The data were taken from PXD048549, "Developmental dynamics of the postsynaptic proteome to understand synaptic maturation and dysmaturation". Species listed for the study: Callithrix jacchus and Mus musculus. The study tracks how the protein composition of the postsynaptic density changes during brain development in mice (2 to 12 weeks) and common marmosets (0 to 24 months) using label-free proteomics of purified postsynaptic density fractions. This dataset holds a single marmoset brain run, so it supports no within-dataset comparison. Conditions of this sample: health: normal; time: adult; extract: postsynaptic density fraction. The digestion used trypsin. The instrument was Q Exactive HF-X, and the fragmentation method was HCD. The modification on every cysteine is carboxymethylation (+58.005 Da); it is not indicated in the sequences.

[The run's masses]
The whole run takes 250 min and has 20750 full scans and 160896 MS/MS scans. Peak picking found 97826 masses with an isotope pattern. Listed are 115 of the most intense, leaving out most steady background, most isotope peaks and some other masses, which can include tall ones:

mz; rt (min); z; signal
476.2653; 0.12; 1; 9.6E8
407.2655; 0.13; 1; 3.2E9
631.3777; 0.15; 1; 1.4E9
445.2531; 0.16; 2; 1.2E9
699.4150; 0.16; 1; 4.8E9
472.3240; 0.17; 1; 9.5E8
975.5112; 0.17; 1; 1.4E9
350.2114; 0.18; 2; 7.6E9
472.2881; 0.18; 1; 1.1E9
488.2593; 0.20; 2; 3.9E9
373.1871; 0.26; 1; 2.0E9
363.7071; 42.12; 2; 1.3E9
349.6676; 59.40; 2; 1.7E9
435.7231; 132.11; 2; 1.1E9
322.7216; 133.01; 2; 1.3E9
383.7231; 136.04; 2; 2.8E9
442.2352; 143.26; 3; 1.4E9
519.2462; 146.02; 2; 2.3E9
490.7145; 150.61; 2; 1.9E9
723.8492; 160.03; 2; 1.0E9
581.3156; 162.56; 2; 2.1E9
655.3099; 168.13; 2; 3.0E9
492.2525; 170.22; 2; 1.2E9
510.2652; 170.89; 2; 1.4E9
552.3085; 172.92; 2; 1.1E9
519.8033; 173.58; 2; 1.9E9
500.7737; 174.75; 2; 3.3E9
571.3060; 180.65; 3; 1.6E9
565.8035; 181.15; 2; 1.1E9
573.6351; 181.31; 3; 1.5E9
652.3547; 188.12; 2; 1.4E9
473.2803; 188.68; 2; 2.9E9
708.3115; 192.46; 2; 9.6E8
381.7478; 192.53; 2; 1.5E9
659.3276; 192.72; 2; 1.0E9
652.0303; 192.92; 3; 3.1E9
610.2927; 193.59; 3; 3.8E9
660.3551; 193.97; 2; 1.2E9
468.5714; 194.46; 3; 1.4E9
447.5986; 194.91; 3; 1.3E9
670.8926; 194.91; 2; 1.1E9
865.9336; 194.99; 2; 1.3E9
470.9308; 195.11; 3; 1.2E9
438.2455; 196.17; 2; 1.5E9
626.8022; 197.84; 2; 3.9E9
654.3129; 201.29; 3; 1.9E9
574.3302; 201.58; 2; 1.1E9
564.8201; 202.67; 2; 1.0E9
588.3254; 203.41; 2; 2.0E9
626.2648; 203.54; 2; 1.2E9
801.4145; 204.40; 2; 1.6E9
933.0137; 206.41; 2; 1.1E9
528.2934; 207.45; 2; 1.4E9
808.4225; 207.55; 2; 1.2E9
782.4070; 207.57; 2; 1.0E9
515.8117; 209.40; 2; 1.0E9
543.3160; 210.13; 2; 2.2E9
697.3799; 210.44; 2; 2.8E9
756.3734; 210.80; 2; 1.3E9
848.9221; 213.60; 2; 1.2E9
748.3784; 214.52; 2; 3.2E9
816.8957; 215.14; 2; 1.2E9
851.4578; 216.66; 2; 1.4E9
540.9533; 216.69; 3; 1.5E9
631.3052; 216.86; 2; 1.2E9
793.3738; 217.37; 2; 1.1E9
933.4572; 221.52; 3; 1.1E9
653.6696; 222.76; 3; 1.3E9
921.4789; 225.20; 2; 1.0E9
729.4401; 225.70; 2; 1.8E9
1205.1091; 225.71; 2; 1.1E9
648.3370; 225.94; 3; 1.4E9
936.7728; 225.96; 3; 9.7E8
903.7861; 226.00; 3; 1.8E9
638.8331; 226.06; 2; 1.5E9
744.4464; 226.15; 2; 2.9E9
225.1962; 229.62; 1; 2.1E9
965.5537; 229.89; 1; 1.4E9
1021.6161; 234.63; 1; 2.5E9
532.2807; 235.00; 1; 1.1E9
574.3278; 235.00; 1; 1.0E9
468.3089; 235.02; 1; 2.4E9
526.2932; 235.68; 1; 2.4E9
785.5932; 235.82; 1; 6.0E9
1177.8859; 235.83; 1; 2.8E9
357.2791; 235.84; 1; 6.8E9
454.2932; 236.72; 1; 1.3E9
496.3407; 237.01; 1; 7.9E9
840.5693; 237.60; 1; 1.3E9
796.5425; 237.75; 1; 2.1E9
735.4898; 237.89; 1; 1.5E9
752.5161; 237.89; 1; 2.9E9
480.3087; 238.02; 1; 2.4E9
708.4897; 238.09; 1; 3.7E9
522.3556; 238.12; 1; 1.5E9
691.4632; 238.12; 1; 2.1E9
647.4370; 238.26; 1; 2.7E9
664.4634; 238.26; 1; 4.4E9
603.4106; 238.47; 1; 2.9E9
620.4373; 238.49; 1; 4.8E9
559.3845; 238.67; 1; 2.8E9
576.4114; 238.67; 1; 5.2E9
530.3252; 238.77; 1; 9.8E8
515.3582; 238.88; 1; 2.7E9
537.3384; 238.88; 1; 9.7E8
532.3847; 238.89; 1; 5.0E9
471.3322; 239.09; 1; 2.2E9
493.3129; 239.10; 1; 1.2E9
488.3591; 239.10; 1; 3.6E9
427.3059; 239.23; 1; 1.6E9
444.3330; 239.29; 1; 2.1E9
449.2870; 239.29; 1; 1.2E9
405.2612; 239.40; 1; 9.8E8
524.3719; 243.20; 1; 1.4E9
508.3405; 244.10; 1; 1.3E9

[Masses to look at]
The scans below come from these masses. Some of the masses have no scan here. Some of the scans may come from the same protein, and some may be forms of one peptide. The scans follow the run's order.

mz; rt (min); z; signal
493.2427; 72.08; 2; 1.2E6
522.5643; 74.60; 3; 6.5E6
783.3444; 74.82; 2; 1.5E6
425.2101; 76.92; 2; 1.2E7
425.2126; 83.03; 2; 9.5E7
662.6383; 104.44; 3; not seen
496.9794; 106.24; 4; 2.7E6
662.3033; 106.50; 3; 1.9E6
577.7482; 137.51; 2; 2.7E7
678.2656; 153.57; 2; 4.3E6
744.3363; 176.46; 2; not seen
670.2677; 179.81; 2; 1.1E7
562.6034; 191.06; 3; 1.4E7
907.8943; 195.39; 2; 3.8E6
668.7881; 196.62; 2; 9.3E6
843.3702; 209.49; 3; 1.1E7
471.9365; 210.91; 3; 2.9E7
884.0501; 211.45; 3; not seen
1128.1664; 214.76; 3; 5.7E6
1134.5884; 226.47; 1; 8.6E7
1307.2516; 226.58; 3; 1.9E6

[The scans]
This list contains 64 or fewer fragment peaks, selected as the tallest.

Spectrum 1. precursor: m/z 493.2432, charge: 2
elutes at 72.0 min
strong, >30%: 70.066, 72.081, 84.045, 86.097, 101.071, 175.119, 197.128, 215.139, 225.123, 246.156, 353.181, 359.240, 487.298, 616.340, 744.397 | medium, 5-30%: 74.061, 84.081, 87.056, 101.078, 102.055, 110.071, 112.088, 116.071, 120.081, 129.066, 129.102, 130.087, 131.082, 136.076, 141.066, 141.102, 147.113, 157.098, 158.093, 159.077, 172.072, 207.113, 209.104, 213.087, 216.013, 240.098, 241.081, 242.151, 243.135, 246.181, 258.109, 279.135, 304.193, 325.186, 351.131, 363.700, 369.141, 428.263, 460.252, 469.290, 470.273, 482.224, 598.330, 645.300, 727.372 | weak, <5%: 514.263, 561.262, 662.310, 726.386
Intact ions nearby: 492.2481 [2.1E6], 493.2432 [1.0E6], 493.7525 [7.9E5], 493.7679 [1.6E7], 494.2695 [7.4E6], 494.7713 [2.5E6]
Peaks accounted for: none
Putative peptide: no reliable match

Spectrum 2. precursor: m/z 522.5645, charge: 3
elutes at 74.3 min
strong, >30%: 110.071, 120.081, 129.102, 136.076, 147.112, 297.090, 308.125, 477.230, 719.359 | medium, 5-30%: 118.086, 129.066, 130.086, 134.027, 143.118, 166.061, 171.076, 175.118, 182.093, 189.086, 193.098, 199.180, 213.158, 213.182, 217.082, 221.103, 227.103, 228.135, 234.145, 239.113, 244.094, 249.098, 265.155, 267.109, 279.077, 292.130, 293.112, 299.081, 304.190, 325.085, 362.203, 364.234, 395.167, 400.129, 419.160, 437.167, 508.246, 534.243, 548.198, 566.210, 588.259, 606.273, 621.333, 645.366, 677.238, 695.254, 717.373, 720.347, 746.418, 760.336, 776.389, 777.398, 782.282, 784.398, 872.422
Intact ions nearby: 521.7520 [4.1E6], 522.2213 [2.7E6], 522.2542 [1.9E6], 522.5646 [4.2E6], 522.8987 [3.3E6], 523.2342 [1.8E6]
Peaks accounted for:
ion	m/z
y1+	147.11
y2+	308.13
y3+	437.17
y4+	566.21
y5+	695.25
y6+	782.28
b3+	364.23
b6+	621.33
b7+	784.40
y1-H2O+	129.10
y1-NH3+	130.09
y3-H2O+	419.16
y4-H2O+	548.20
y5-H2O+	677.24
a2+	199.18
int AGY	292.13
int HEAG	395.17
immonium H	110.07
immonium Y	136.08
Putative peptide: IIHEAGYSEEECK
Probability correct: 99%
Source protein: G protein subunit alpha i1 (GNAI1, F7IEH0)

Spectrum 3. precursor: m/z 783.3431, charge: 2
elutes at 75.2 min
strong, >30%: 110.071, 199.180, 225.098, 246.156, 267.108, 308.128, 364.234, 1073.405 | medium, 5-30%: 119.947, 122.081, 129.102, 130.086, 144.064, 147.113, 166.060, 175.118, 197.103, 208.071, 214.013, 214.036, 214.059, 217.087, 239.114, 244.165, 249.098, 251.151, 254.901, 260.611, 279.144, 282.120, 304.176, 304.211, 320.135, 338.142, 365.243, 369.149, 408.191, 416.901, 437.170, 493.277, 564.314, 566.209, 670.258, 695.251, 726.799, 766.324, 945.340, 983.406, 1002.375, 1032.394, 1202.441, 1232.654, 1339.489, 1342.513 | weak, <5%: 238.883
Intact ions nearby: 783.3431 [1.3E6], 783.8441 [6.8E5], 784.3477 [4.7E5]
The same neutral mass as scan 2, in a different charge state. Recurring here: scan 2's b3+, y1+, y2+, y3+, y4+ and y5+.
Peaks accounted for:
ion	m/z
y1+	147.11
y2+	308.13
y3+	437.17
y4+	566.21
y5+	695.25
y7+	945.34
y8+	1002.38
y9+	1073.41
y10+	1202.44
y11+	1339.49
y11++	670.26
y12++	726.80
b3+	364.23
b4+	493.28
b5+	564.31
y1-H2O+	129.10
y1-NH3+	130.09
a2+	199.18
int HE-CO	239.11
int HE-H2O	249.10
int IH	251.15
int HE	267.11
immonium H	110.07
Putative peptide: IIHEAGYSEEECK
Probability correct: 99%
Source protein: G protein subunit alpha i1 (GNAI1, F7IEH0)

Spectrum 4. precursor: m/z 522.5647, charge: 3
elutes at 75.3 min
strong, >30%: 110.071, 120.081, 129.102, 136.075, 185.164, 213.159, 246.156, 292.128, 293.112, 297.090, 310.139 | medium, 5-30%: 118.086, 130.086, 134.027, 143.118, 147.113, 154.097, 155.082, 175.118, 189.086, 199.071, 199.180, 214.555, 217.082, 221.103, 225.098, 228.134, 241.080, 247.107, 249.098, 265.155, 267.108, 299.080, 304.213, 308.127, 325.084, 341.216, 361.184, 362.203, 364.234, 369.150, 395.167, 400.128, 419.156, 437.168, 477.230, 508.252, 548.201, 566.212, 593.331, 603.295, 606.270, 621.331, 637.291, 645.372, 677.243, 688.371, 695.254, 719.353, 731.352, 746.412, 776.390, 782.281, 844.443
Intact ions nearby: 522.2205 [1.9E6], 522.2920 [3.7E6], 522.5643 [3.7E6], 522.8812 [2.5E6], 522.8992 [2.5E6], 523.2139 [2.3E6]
Same precursor as scan 2. Recurring here: scan 2's b3+, b6+, y1+, y2+, y3+, y4+, y5+ and y6+.
Peaks accounted for:
ion	m/z
y1+	147.11
y2+	308.13
y3+	437.17
y4+	566.21
y5+	695.25
y6+	782.28
b3+	364.23
b6+	621.33
y1-H2O+	129.10
y1-NH3+	130.09
y3-H2O+	419.16
y4-H2O+	548.20
y5-H2O+	677.24
a2+	199.18
int AGY	292.13
int HEAG	395.17
immonium H	110.07
immonium Y	136.08
Putative peptide: IIHEAGYSEEECK
Probability correct: 99%
Source protein: G protein subunit alpha i1 (GNAI1, F7IEH0)

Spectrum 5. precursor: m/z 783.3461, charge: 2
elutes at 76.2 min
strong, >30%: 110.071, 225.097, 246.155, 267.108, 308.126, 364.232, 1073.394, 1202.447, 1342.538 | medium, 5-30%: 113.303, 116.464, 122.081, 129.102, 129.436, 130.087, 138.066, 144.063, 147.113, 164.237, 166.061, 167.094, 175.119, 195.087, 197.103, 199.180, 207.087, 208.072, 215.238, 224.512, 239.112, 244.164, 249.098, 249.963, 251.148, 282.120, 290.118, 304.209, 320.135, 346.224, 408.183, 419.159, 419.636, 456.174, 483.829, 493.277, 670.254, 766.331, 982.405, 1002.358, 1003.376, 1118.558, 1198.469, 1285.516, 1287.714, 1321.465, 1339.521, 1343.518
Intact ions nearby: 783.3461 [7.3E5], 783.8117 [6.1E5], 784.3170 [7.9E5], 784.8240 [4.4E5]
The same neutral mass as scan 4, in a different charge state. Shared peaks include scan 4's b3+, y1+ and y2+.
Peaks accounted for:
ion	m/z
y1+	147.11
y2+	308.13
y8+	1002.36
y9+	1073.39
y10+	1202.45
y11+	1339.52
y11++	670.25
b3+	364.23
b4+	493.28
y1-H2O+	129.10
y1-NH3+	130.09
y2-H2O+	290.12
y3-H2O+	419.16
b3-H2O+	346.22
a2+	199.18
immonium H	110.07
Putative peptide: IIHEAGYSEEECK
Probability correct: 99%
Source protein: G protein subunit alpha i1 (GNAI1, F7IEH0)

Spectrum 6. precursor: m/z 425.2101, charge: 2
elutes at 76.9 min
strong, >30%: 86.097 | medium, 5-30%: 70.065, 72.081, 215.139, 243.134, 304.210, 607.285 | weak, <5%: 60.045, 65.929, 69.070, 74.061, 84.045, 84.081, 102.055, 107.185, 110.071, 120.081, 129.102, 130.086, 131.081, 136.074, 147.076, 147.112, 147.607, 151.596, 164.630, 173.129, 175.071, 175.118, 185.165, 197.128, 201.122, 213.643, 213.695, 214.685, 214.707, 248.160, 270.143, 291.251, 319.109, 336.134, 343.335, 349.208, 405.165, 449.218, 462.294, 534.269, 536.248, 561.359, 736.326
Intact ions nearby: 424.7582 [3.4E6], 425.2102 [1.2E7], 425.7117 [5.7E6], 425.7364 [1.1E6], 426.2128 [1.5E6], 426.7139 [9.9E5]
Peaks accounted for:
ion	m/z
y1+	175.12
y2+	336.13
y3+	449.22
y4+	536.25
y5+	607.29
y6+	736.33
b2+	243.13
y2-NH3+	319.11
a2+	215.14
int SL-CO	173.13
int SL	201.12
immonium S	60.05
immonium E-H2O	84.05
immonium L/I	86.10
immonium E	102.06
Putative peptide: IEASLCR
Probability correct: 99%
Source protein: Guanine nucleotide-binding protein G(I)/G(S)/G(O) subunit gamma-3 (Gng3, P63216, Mus musculus)

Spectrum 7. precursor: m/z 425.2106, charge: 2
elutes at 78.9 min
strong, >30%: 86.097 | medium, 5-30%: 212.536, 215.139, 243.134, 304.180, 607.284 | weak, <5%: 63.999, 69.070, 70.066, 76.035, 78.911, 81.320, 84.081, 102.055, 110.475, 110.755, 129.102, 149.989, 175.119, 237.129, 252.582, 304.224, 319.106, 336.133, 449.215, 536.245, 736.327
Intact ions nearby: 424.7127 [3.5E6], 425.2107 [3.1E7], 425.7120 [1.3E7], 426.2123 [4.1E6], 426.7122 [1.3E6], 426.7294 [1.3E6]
The same precursor as scan 6, but 2 min later. Recurring here: scan 6's b2+, y1+, y2+, y3+, y4+, y5+ and y6+.
Peaks accounted for:
ion	m/z
y1+	175.12
y2+	336.13
y3+	449.22
y4+	536.25
y5+	607.28
y6+	736.33
b2+	243.13
y2-NH3+	319.11
a2+	215.14
immonium L/I	86.10
immonium E	102.06
Putative peptide: IEASLCR
Probability correct: 99%
Source protein: Guanine nucleotide-binding protein G(I)/G(S)/G(O) subunit gamma-3 (Gng3, P63216, Mus musculus)

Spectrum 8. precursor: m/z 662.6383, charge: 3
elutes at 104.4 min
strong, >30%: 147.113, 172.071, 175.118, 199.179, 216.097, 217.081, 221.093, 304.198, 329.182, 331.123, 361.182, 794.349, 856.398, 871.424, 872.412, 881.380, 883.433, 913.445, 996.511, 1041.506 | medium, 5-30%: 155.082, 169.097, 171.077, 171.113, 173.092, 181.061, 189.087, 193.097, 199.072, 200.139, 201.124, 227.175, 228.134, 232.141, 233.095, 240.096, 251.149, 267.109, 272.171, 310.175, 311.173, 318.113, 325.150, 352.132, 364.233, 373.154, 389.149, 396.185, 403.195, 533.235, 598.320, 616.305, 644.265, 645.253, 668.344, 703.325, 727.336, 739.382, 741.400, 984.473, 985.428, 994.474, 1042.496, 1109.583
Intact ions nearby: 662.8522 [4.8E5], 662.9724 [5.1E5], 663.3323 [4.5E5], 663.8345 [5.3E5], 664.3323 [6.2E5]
Peaks accounted for:
ion	m/z
y1+	147.11
y2+	310.18
y5+	727.34
y6+	856.40
y7+	985.43
b2+	227.18
b3+	364.23
b6++	311.17
b8+	871.42
a2+	199.18
Putative peptide: IIHEAGYSEEECKQYK picked at isotope +1
Probability correct: 99%
Source protein: G protein subunit alpha i1 (GNAI1, F7IEH0)

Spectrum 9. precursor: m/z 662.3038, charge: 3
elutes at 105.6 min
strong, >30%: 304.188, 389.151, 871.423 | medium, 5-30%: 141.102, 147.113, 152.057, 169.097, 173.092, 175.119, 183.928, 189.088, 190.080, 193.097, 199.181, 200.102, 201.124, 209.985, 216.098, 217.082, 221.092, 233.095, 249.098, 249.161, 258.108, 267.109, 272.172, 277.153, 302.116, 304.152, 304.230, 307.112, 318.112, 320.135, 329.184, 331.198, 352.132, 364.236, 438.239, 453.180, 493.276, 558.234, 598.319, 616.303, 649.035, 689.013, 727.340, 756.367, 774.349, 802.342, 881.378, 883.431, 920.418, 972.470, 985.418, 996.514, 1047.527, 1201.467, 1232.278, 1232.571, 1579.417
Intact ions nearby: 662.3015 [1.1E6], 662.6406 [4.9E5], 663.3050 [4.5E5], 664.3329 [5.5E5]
Compared with scan 5, this peptide measures about 419.21 Da heavier. Shared peaks include that scan's b3+, b4+ and y1+. Shifted by that mass: that scan's y2+ to 727.34 (y5+ here).
Peaks accounted for:
ion	m/z
y1+	147.11
y3+	438.24
y5+	727.34
y7+	985.42
b3+	364.24
b4+	493.28
b8+	871.42
b13++	774.35
y13-H2O++	802.34
a2+	199.18
int EAG	258.11
Putative peptide: IIHEAGYSEEECKQYK
Probability correct: 90%
Source protein: G protein subunit alpha i1 (GNAI1, F7IEH0)

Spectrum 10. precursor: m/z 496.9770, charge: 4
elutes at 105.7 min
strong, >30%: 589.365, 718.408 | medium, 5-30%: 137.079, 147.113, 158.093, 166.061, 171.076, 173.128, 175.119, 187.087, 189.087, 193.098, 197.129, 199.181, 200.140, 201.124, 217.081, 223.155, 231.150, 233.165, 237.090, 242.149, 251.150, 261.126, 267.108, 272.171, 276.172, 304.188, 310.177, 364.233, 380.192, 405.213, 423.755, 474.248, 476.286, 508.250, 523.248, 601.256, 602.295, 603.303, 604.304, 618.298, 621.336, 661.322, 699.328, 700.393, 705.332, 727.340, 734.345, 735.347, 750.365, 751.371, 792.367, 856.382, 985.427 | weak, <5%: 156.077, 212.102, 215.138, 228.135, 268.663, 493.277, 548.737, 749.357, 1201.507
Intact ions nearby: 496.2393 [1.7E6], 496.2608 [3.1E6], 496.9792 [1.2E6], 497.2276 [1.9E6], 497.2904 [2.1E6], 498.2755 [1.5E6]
The same neutral mass as scan 9, in a different charge state and at about the same time. Recurring here: that scan's b3+, b4+, y1+, y5+ and y7+.
Peaks accounted for:
ion	m/z
y1+	147.11
y2+	310.18
y5+	727.34
y6+	856.38
y7+	985.43
y9+	1201.51
y9++	601.26
b3+	364.23
b4+	493.28
b6+	621.34
y8-H2O++	548.74
a2+	199.18
Putative peptide: IIHEAGYSEEECKQYK
Probability correct: 90%
Source protein: G protein subunit alpha i1 (GNAI1, F7IEH0)

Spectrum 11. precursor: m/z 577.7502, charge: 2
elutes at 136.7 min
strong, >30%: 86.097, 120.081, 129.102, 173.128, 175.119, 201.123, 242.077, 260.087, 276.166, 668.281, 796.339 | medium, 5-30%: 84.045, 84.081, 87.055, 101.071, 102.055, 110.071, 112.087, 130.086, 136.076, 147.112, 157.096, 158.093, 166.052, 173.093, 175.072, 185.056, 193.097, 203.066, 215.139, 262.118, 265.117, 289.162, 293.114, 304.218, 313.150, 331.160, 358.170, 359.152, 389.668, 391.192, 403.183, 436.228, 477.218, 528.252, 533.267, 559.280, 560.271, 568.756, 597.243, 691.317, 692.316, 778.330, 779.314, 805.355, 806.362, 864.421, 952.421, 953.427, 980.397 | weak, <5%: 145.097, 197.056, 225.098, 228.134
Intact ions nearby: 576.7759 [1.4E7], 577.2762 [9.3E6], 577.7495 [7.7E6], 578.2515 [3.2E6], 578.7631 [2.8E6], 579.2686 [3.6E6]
Peaks accounted for:
ion	m/z
y1+	175.12
y2+	289.16
y3+	436.23
y4+	597.24
y5+	668.28
y6+	796.34
y8+	952.42
b2+	203.07
b3+	260.09
b4+	359.15
y1-NH3+	158.09
y6-NH3+	779.31
b2-H2O+	185.06
b3-H2O+	242.08
a2+	175.07
a4+	331.16
immonium Q-NH3	84.05
immonium N	87.06
immonium Q	101.07
immonium R-NH3	112.09
immonium F	120.08
Putative peptide: DSGVQACFNR
Probability correct: 99%
Source protein: G protein subunit alpha i1 (GNAI1, F7IEH0)

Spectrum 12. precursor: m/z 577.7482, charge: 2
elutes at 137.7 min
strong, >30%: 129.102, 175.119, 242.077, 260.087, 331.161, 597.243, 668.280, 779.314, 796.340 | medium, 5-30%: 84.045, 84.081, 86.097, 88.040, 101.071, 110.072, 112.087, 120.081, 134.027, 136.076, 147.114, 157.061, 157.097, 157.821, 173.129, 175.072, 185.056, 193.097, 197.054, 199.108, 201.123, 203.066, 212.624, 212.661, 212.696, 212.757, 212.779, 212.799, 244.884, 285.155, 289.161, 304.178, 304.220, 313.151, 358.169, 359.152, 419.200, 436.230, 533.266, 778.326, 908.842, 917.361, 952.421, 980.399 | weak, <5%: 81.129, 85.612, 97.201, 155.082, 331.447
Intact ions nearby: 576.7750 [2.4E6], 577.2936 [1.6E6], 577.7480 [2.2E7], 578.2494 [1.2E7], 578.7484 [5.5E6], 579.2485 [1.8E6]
The same precursor as scan 11. The peaks in common include that scan's b4+, y1+, y2+, y3+, y4+, y5+, y6+ and y8+.
Peaks accounted for:
ion	m/z
y1+	175.12
y2+	289.16
y3+	436.23
y4+	597.24
y5+	668.28
y6+	796.34
y8+	952.42
b2+	203.07
b3+	260.09
b4+	359.15
y3-NH3+	419.20
y6-NH3+	779.31
b2-H2O+	185.06
b3-H2O+	242.08
a1+	88.04
a2+	175.07
a4+	331.16
int GV-CO	129.10
int GV	157.10
int GVQ	285.16
immonium Q-NH3	84.05
immonium Q	101.07
immonium R-NH3	112.09
immonium F	120.08
Putative peptide: DSGVQACFNR
Probability correct: 99%
Source protein: G protein subunit alpha i1 (GNAI1, F7IEH0)

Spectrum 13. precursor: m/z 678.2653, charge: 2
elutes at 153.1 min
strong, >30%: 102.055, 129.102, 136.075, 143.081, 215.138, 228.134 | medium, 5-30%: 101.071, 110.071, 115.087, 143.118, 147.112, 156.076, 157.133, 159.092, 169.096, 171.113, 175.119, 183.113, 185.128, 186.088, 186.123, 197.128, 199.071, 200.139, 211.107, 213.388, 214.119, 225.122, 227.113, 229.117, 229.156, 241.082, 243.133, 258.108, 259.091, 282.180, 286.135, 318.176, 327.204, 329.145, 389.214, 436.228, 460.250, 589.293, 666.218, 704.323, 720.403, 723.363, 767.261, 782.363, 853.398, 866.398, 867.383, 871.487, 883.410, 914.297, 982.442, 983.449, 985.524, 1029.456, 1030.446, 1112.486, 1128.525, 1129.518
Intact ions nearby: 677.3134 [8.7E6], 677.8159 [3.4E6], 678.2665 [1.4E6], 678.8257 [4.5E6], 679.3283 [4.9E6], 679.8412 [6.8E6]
Peaks accounted for:
ion	m/z
y1+	156.08
y2+	227.11
y5+	666.22
y6+	767.26
y7+	914.30
b2+	143.08
b3+	214.12
b4+	329.15
a2+	115.09
a3+	186.12
immonium H	110.07
immonium Y	136.08
Putative peptide: AAADLM[Oxidation]TYCDAH
Probability correct: 95%
Source protein: Guanine nucleotide-binding protein G(I)/G(S)/G(O) subunit gamma-3 (Gng3, P63216, Mus musculus)

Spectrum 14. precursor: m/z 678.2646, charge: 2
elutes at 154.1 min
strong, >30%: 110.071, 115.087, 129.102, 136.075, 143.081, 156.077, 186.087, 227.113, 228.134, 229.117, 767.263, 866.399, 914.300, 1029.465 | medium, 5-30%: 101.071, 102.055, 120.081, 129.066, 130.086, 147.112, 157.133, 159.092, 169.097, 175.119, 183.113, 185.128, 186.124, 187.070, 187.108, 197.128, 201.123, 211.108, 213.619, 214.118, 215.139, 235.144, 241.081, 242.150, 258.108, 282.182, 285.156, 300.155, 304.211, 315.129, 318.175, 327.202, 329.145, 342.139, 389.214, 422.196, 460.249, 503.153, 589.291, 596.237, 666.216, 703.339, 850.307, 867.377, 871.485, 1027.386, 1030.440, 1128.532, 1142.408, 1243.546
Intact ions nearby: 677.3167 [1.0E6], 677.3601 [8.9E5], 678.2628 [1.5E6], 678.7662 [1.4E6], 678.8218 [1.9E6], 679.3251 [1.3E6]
The same precursor as scan 13. Shared peaks include scan 13's b2+, b3+, b4+, y1+, y2+, y5+, y6+ and y7+.
Peaks accounted for:
ion	m/z
y1+	156.08
y2+	227.11
y3+	342.14
y4+	503.15
y5+	666.22
y6+	767.26
y7+	914.30
y8+	1027.39
y9+	1142.41
b2+	143.08
b3+	214.12
b4+	329.15
a2+	115.09
a3+	186.12
int AAD	258.11
int ADL	300.16
immonium H	110.07
immonium Y	136.08
Putative peptide: AAADLM[Oxidation]TYCDAH
Probability correct: 99%
Source protein: Guanine nucleotide-binding protein G(I)/G(S)/G(O) subunit gamma-3 (Gng3, P63216, Mus musculus)

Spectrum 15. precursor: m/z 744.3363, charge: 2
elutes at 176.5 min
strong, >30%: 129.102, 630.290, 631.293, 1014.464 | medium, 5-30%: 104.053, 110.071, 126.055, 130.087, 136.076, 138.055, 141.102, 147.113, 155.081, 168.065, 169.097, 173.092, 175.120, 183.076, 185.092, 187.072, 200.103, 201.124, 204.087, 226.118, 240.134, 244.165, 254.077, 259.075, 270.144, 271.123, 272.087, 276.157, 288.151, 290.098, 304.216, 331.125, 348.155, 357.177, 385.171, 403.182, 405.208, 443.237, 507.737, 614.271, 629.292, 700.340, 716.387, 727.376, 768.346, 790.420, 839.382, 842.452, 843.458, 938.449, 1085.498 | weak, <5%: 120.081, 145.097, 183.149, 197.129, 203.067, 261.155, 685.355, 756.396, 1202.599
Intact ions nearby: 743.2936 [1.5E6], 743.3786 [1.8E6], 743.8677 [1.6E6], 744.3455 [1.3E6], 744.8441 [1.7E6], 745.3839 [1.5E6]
Peaks accounted for:
ion	m/z
y1+	175.12
y4+	443.24
y6+	685.36
y7+	756.40
y9+	1014.46
y9++	507.74
y10+	1085.50
b2+	203.07
b3+	290.10
b4+	403.18
b3-H2O+	272.09
b4-H2O+	385.17
Putative peptide: DSSLAPCALEGNPR
Probability correct: 90%
Source protein: RELT like 2 (RELL2, A0A2R8M989)

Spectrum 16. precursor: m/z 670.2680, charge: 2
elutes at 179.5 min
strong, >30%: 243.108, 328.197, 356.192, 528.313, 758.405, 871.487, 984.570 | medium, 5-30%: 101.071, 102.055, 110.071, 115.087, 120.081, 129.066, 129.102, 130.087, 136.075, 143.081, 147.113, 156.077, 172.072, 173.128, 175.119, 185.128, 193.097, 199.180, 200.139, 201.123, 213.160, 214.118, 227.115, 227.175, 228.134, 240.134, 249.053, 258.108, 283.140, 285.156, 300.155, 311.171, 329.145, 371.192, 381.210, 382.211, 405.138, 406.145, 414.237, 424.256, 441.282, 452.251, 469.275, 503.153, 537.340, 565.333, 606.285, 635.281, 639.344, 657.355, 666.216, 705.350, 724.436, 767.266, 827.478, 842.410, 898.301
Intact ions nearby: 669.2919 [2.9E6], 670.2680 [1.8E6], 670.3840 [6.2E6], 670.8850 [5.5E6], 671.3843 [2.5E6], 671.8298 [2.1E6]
Against scan 14, the neutral mass is about 15.99 Da lighter. Shared peaks include that scan's b2+, b3+, b4+, y1+, y2+, y4+, y5+ and y6+. Shifted by that mass: scan 14's y7+ to 898.30.
Peaks accounted for:
ion	m/z
y1+	156.08
y2+	227.12
y4+	503.15
y5+	666.22
y6+	767.27
y7+	898.30
b2+	143.08
b3+	214.12
b4+	329.15
a2+	115.09
immonium H	110.07
immonium Y	136.08
Putative peptide: AAADLMTYCDAH
Probability correct: 98%
Source protein: Guanine nucleotide-binding protein G(I)/G(S)/G(O) subunit gamma-3 (Gng3, P63216, Mus musculus)

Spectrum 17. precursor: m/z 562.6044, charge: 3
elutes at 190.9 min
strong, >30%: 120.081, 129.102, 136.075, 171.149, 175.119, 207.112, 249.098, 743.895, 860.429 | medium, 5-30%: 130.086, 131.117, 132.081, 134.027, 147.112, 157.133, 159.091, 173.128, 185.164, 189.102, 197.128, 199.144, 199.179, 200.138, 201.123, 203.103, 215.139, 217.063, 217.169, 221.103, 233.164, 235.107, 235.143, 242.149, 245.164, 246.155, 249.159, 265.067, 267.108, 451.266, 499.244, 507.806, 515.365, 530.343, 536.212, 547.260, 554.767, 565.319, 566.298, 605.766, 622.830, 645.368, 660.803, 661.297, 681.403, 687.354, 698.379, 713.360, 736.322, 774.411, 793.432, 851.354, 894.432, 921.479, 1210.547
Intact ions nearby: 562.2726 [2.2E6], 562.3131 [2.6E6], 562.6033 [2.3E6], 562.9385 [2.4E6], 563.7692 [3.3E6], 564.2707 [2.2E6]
Peaks accounted for:
ion	m/z
y1+	175.12
y4+	530.34
y5+	645.37
y6+	774.41
y7+	921.48
y9+	1210.55
b2+	235.11
y10-H2O++	660.80
y10-NH3++	661.30
a2+	207.11
immonium F	120.08
immonium Y	136.08
Putative peptide: AYIQCQFEDLNKR
Probability correct: 99%
Source protein: G protein subunit alpha i1 (GNAI1, F7IEH0)

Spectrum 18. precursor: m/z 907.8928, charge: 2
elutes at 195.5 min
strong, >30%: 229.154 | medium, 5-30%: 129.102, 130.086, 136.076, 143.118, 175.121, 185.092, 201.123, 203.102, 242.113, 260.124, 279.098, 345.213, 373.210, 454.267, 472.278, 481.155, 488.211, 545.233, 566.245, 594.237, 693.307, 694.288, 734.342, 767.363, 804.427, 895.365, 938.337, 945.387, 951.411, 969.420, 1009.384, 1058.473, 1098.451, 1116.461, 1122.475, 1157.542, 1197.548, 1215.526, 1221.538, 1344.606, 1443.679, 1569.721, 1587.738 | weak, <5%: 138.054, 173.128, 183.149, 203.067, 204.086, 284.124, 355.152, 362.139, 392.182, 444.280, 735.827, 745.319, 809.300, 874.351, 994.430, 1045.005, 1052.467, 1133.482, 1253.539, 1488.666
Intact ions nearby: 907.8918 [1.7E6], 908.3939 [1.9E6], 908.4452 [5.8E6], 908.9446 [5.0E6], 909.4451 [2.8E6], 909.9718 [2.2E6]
Peaks accounted for:
ion	m/z
y1+	175.12
y5+	694.29
y6+	809.30
y7+	938.34
y8+	1009.38
y9+	1122.48
y10+	1221.54
b2+	203.07
b4+	481.16
b5+	594.24
b6+	693.31
y7-CH4SO+	874.35
y8-CH4SO+	945.39
y9-CH4SO+	1058.47
y10-CH4SO+	1157.54
a5+	566.25
int YDL	392.18
immonium Y	136.08
Putative peptide: SDYDLVLAEDEEM[Oxidation]NR
Probability correct: 99%
Source protein: G protein subunit alpha i1 (GNAI1, F7IEH0) (or a close relative)

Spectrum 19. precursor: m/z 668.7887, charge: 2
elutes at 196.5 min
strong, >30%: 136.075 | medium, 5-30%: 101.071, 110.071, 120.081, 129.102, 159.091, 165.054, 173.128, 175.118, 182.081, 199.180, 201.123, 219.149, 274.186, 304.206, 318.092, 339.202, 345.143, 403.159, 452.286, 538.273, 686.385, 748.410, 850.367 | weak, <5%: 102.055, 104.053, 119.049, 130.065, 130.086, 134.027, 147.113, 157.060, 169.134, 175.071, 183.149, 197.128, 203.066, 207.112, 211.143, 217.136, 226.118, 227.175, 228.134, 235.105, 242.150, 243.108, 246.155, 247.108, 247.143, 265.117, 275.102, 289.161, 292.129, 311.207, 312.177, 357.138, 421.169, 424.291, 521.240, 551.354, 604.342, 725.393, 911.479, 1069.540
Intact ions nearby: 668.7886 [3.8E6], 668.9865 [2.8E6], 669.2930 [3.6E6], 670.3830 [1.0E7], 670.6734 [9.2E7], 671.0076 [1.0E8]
Peaks accounted for:
ion	m/z
y1+	182.08
y2+	345.14
b3+	421.17
b7+	850.37
b2-H2O+	275.10
b3-H2O+	403.16
a1+	102.06
a2+	265.12
immonium Q	101.07
immonium Y	136.08
Putative peptide: EYQLNDSAAYY
Probability correct: 65%
Source protein: G protein subunit alpha i1 (GNAI1, F7IEH0) (or a close relative), if the peptide is right

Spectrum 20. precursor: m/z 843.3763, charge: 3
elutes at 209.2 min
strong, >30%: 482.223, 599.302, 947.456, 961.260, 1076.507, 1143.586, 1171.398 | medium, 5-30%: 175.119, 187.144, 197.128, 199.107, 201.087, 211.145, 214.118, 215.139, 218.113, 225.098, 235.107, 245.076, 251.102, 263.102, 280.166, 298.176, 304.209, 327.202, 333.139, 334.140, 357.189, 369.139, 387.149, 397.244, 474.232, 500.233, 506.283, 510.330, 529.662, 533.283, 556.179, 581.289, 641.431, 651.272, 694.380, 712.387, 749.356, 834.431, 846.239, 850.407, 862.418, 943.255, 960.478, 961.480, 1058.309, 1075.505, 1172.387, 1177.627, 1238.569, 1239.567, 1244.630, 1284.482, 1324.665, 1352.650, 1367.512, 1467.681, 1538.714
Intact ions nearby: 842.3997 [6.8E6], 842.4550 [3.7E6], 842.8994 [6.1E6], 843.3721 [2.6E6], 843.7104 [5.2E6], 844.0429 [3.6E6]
Peaks accounted for:
ion	m/z
y1+	175.12
y4+	533.28
y6+	749.36
y7+	850.41
y8+	947.46
y8++	474.23
y10+	1143.59
y11+	1244.63
b5+	556.18
b7+	846.24
b8+	961.26
b9+	1058.31
b9++	529.66
b10+	1171.40
b11+	1284.48
b8-H2O+	943.26
b12-H2O+	1367.51
int TPV-H2O	280.17
int TPV	298.18
Putative peptide: CDAHACEDPLITPVPTSENPFR
Probability correct: 99%
Source protein: Guanine nucleotide-binding protein G(I)/G(S)/G(O) subunit gamma-3 (Gng3, P63216, Mus musculus)

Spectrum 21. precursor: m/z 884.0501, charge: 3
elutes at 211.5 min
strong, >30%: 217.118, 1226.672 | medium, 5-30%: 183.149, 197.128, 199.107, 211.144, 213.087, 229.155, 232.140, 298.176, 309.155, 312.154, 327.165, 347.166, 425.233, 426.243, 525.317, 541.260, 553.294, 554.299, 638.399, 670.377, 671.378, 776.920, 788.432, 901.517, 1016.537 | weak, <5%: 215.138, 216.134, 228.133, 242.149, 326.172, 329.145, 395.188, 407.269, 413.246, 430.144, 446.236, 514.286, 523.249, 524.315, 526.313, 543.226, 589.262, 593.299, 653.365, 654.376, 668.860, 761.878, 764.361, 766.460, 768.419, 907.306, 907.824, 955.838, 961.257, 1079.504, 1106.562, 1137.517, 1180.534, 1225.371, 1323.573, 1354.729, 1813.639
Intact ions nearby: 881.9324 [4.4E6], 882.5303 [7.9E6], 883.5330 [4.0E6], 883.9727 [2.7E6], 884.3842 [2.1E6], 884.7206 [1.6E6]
Peaks accounted for:
ion	m/z
y2+	217.12
y4+	413.25
y5+	514.29
b4+	329.15
b6+	589.26
b16+	1813.64
b16++	907.31
b17++	955.84
y2-H2O+	199.11
y3-H2O+	298.18
int DPL	326.17
Putative peptide: AAADLM[Oxidation]TYCDAHACEDPLITPVPT
Probability correct: 90%
Source protein: Guanine nucleotide-binding protein G(I)/G(S)/G(O) subunit gamma-3 (Gng3, P63216, Mus musculus)

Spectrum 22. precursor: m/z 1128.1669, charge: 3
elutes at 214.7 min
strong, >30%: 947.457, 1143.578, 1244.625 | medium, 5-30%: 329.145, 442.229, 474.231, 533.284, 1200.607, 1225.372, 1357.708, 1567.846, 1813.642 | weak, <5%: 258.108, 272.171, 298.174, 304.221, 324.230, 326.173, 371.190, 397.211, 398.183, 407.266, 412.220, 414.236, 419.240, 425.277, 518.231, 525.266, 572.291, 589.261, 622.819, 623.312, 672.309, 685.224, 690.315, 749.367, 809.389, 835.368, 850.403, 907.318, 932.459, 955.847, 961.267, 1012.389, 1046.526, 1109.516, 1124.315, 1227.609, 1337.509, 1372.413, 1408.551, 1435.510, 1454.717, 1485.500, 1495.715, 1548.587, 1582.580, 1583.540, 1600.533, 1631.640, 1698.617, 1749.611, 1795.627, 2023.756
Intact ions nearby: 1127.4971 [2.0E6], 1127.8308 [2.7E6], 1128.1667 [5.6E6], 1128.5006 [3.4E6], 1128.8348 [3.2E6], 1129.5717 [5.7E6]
Peaks accounted for:
ion	m/z
y3+	419.24
y4+	533.28
y7+	850.40
y8+	947.46
y8++	474.23
y9+	1046.53
y10+	1143.58
y10++	572.29
y11+	1244.63
y11++	622.82
y12+	1357.71
y14+	1567.85
b4+	329.15
b5+	442.23
b6+	589.26
b7+	690.32
b12+	1337.51
b13+	1408.55
b15+	1698.62
b16+	1813.64
b16++	907.32
b17++	955.85
b18+	2023.76
b18++	1012.39
y11-NH3+	1227.61
b6-CH4SO+	525.27
b7-H2O+	672.31
b8-H2O+	835.37
b16-H2O+	1795.63
a5+	414.24
int AAD	258.11
int TPV	298.17
int PLI	324.23
int DPL	326.17
int AADL	371.19
int PLIT	425.28
Putative peptide: AAADLM[Oxidation]TYCDAHACEDPLITPVPTSENPFR picked at isotope +2
Probability correct: 98%
Source protein: Guanine nucleotide-binding protein G(I)/G(S)/G(O) subunit gamma-3 (Gng3, P63216, Mus musculus)

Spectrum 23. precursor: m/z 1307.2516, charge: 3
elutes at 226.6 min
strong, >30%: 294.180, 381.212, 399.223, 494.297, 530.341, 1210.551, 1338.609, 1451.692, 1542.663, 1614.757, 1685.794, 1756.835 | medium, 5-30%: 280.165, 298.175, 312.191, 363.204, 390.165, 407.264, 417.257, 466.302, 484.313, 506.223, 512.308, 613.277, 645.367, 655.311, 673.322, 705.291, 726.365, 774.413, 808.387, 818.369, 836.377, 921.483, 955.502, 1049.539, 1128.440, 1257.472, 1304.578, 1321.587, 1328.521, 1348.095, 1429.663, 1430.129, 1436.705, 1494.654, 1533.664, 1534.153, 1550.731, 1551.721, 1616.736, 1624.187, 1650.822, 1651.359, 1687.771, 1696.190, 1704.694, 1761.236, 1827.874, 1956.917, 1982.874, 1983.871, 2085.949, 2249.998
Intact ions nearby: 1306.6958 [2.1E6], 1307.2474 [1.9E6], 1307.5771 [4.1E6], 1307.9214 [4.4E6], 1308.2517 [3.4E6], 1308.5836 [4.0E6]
Relative to scan 17, this peptide measures about 2233.94 Da heavier. Recurring here: that scan's y4+, y5+, y6+, y7+ and y9+.
Peaks accounted for:
ion	m/z
y3+	417.26
y4+	530.34
y5+	645.37
y6+	774.41
y7+	921.48
y8+	1049.54
y9+	1210.55
y10+	1338.61
y11+	1451.69
y12+	1614.76
y13+	1685.79
y14+	1756.84
y15+	1827.87
y16+	1956.92
y17+	2085.95
y22++	1304.58
y23++	1348.10
y26++	1542.66
y27++	1624.19
y28++	1704.69
y29++	1761.24
b3+	298.18
b4+	399.22
b5+	512.31
b6+	673.32
b7+	836.38
y10-NH3+	1321.59
y26-H2O++	1533.66
y26-NH3++	1534.15
y28-NH3++	1696.19
b3-H2O+	280.17
b4-H2O+	381.21
b5-H2O+	494.30
b6-H2O+	655.31
b7-H2O+	818.37
a5+	484.31
a7+	808.39
int PLT-H2O	294.18
int PLT	312.19
int YPE	390.17
Putative peptide: SPLTICYPEYSGSNTYEEAAAYIQCQFEDLNKR
Probability correct: 99%
Source protein: G protein subunit alpha i1 (GNAI1, F7IEH0)

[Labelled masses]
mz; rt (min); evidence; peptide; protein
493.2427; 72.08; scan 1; unassigned; -
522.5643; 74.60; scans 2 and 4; IIHEAGYSEEECK; GNAI1
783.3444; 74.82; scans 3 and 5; IIHEAGYSEEECK; GNAI1
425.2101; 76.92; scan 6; IEASLCR; Gng3
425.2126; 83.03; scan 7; IEASLCR; Gng3
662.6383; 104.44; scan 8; IIHEAGYSEEECKQYK picked at isotope +1; GNAI1
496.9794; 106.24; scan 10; IIHEAGYSEEECKQYK; GNAI1
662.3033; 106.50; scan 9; IIHEAGYSEEECKQYK; GNAI1
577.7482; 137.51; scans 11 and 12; DSGVQACFNR; GNAI1
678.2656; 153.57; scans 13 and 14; AAADLM[Oxidation]TYCDAH; Gng3
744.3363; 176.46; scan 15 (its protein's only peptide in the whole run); DSSLAPCALEGNPR; RELL2 (rests on one peptide)
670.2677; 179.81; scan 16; AAADLMTYCDAH; Gng3
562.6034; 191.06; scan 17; AYIQCQFEDLNKR; GNAI1
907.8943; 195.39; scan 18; SDYDLVLAEDEEM[Oxidation]NR; GNAI1 (or a close relative)
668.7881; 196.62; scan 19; EYQLNDSAAYY (uncertain); GNAI1 (or a close relative), if the peptide is right
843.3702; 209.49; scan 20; CDAHACEDPLITPVPTSENPFR; Gng3
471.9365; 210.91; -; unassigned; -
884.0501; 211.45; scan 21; AAADLM[Oxidation]TYCDAHACEDPLITPVPT; Gng3
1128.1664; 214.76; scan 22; AAADLM[Oxidation]TYCDAHACEDPLITPVPTSENPFR picked at isotope +2; Gng3
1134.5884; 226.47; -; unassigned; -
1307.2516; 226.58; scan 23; SPLTICYPEYSGSNTYEEAAAYIQCQFEDLNKR; GNAI1

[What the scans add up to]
- Scans 2, 3, 4, 5, 8, 9, 10, 11, 12, 17, 18 and 23: 6 peptides of G protein subunit alpha i1 (GNAI1, F7IEH0). These scans cover residues 55-70, 133-142, 228-242 and 281-313 of its 354 residues. 1 of the peptides could also come from a close relative. Scan 19 may belong here too.
- Scans 6, 7, 13, 14, 16, 20, 21 and 22: 5 peptides of Guanine nucleotide-binding protein G(I)/G(S)/G(O) subunit gamma-3 (Gng3, P63216, Mus musculus). These scans cover residues 25-31 and 37-66 of its 75 residues.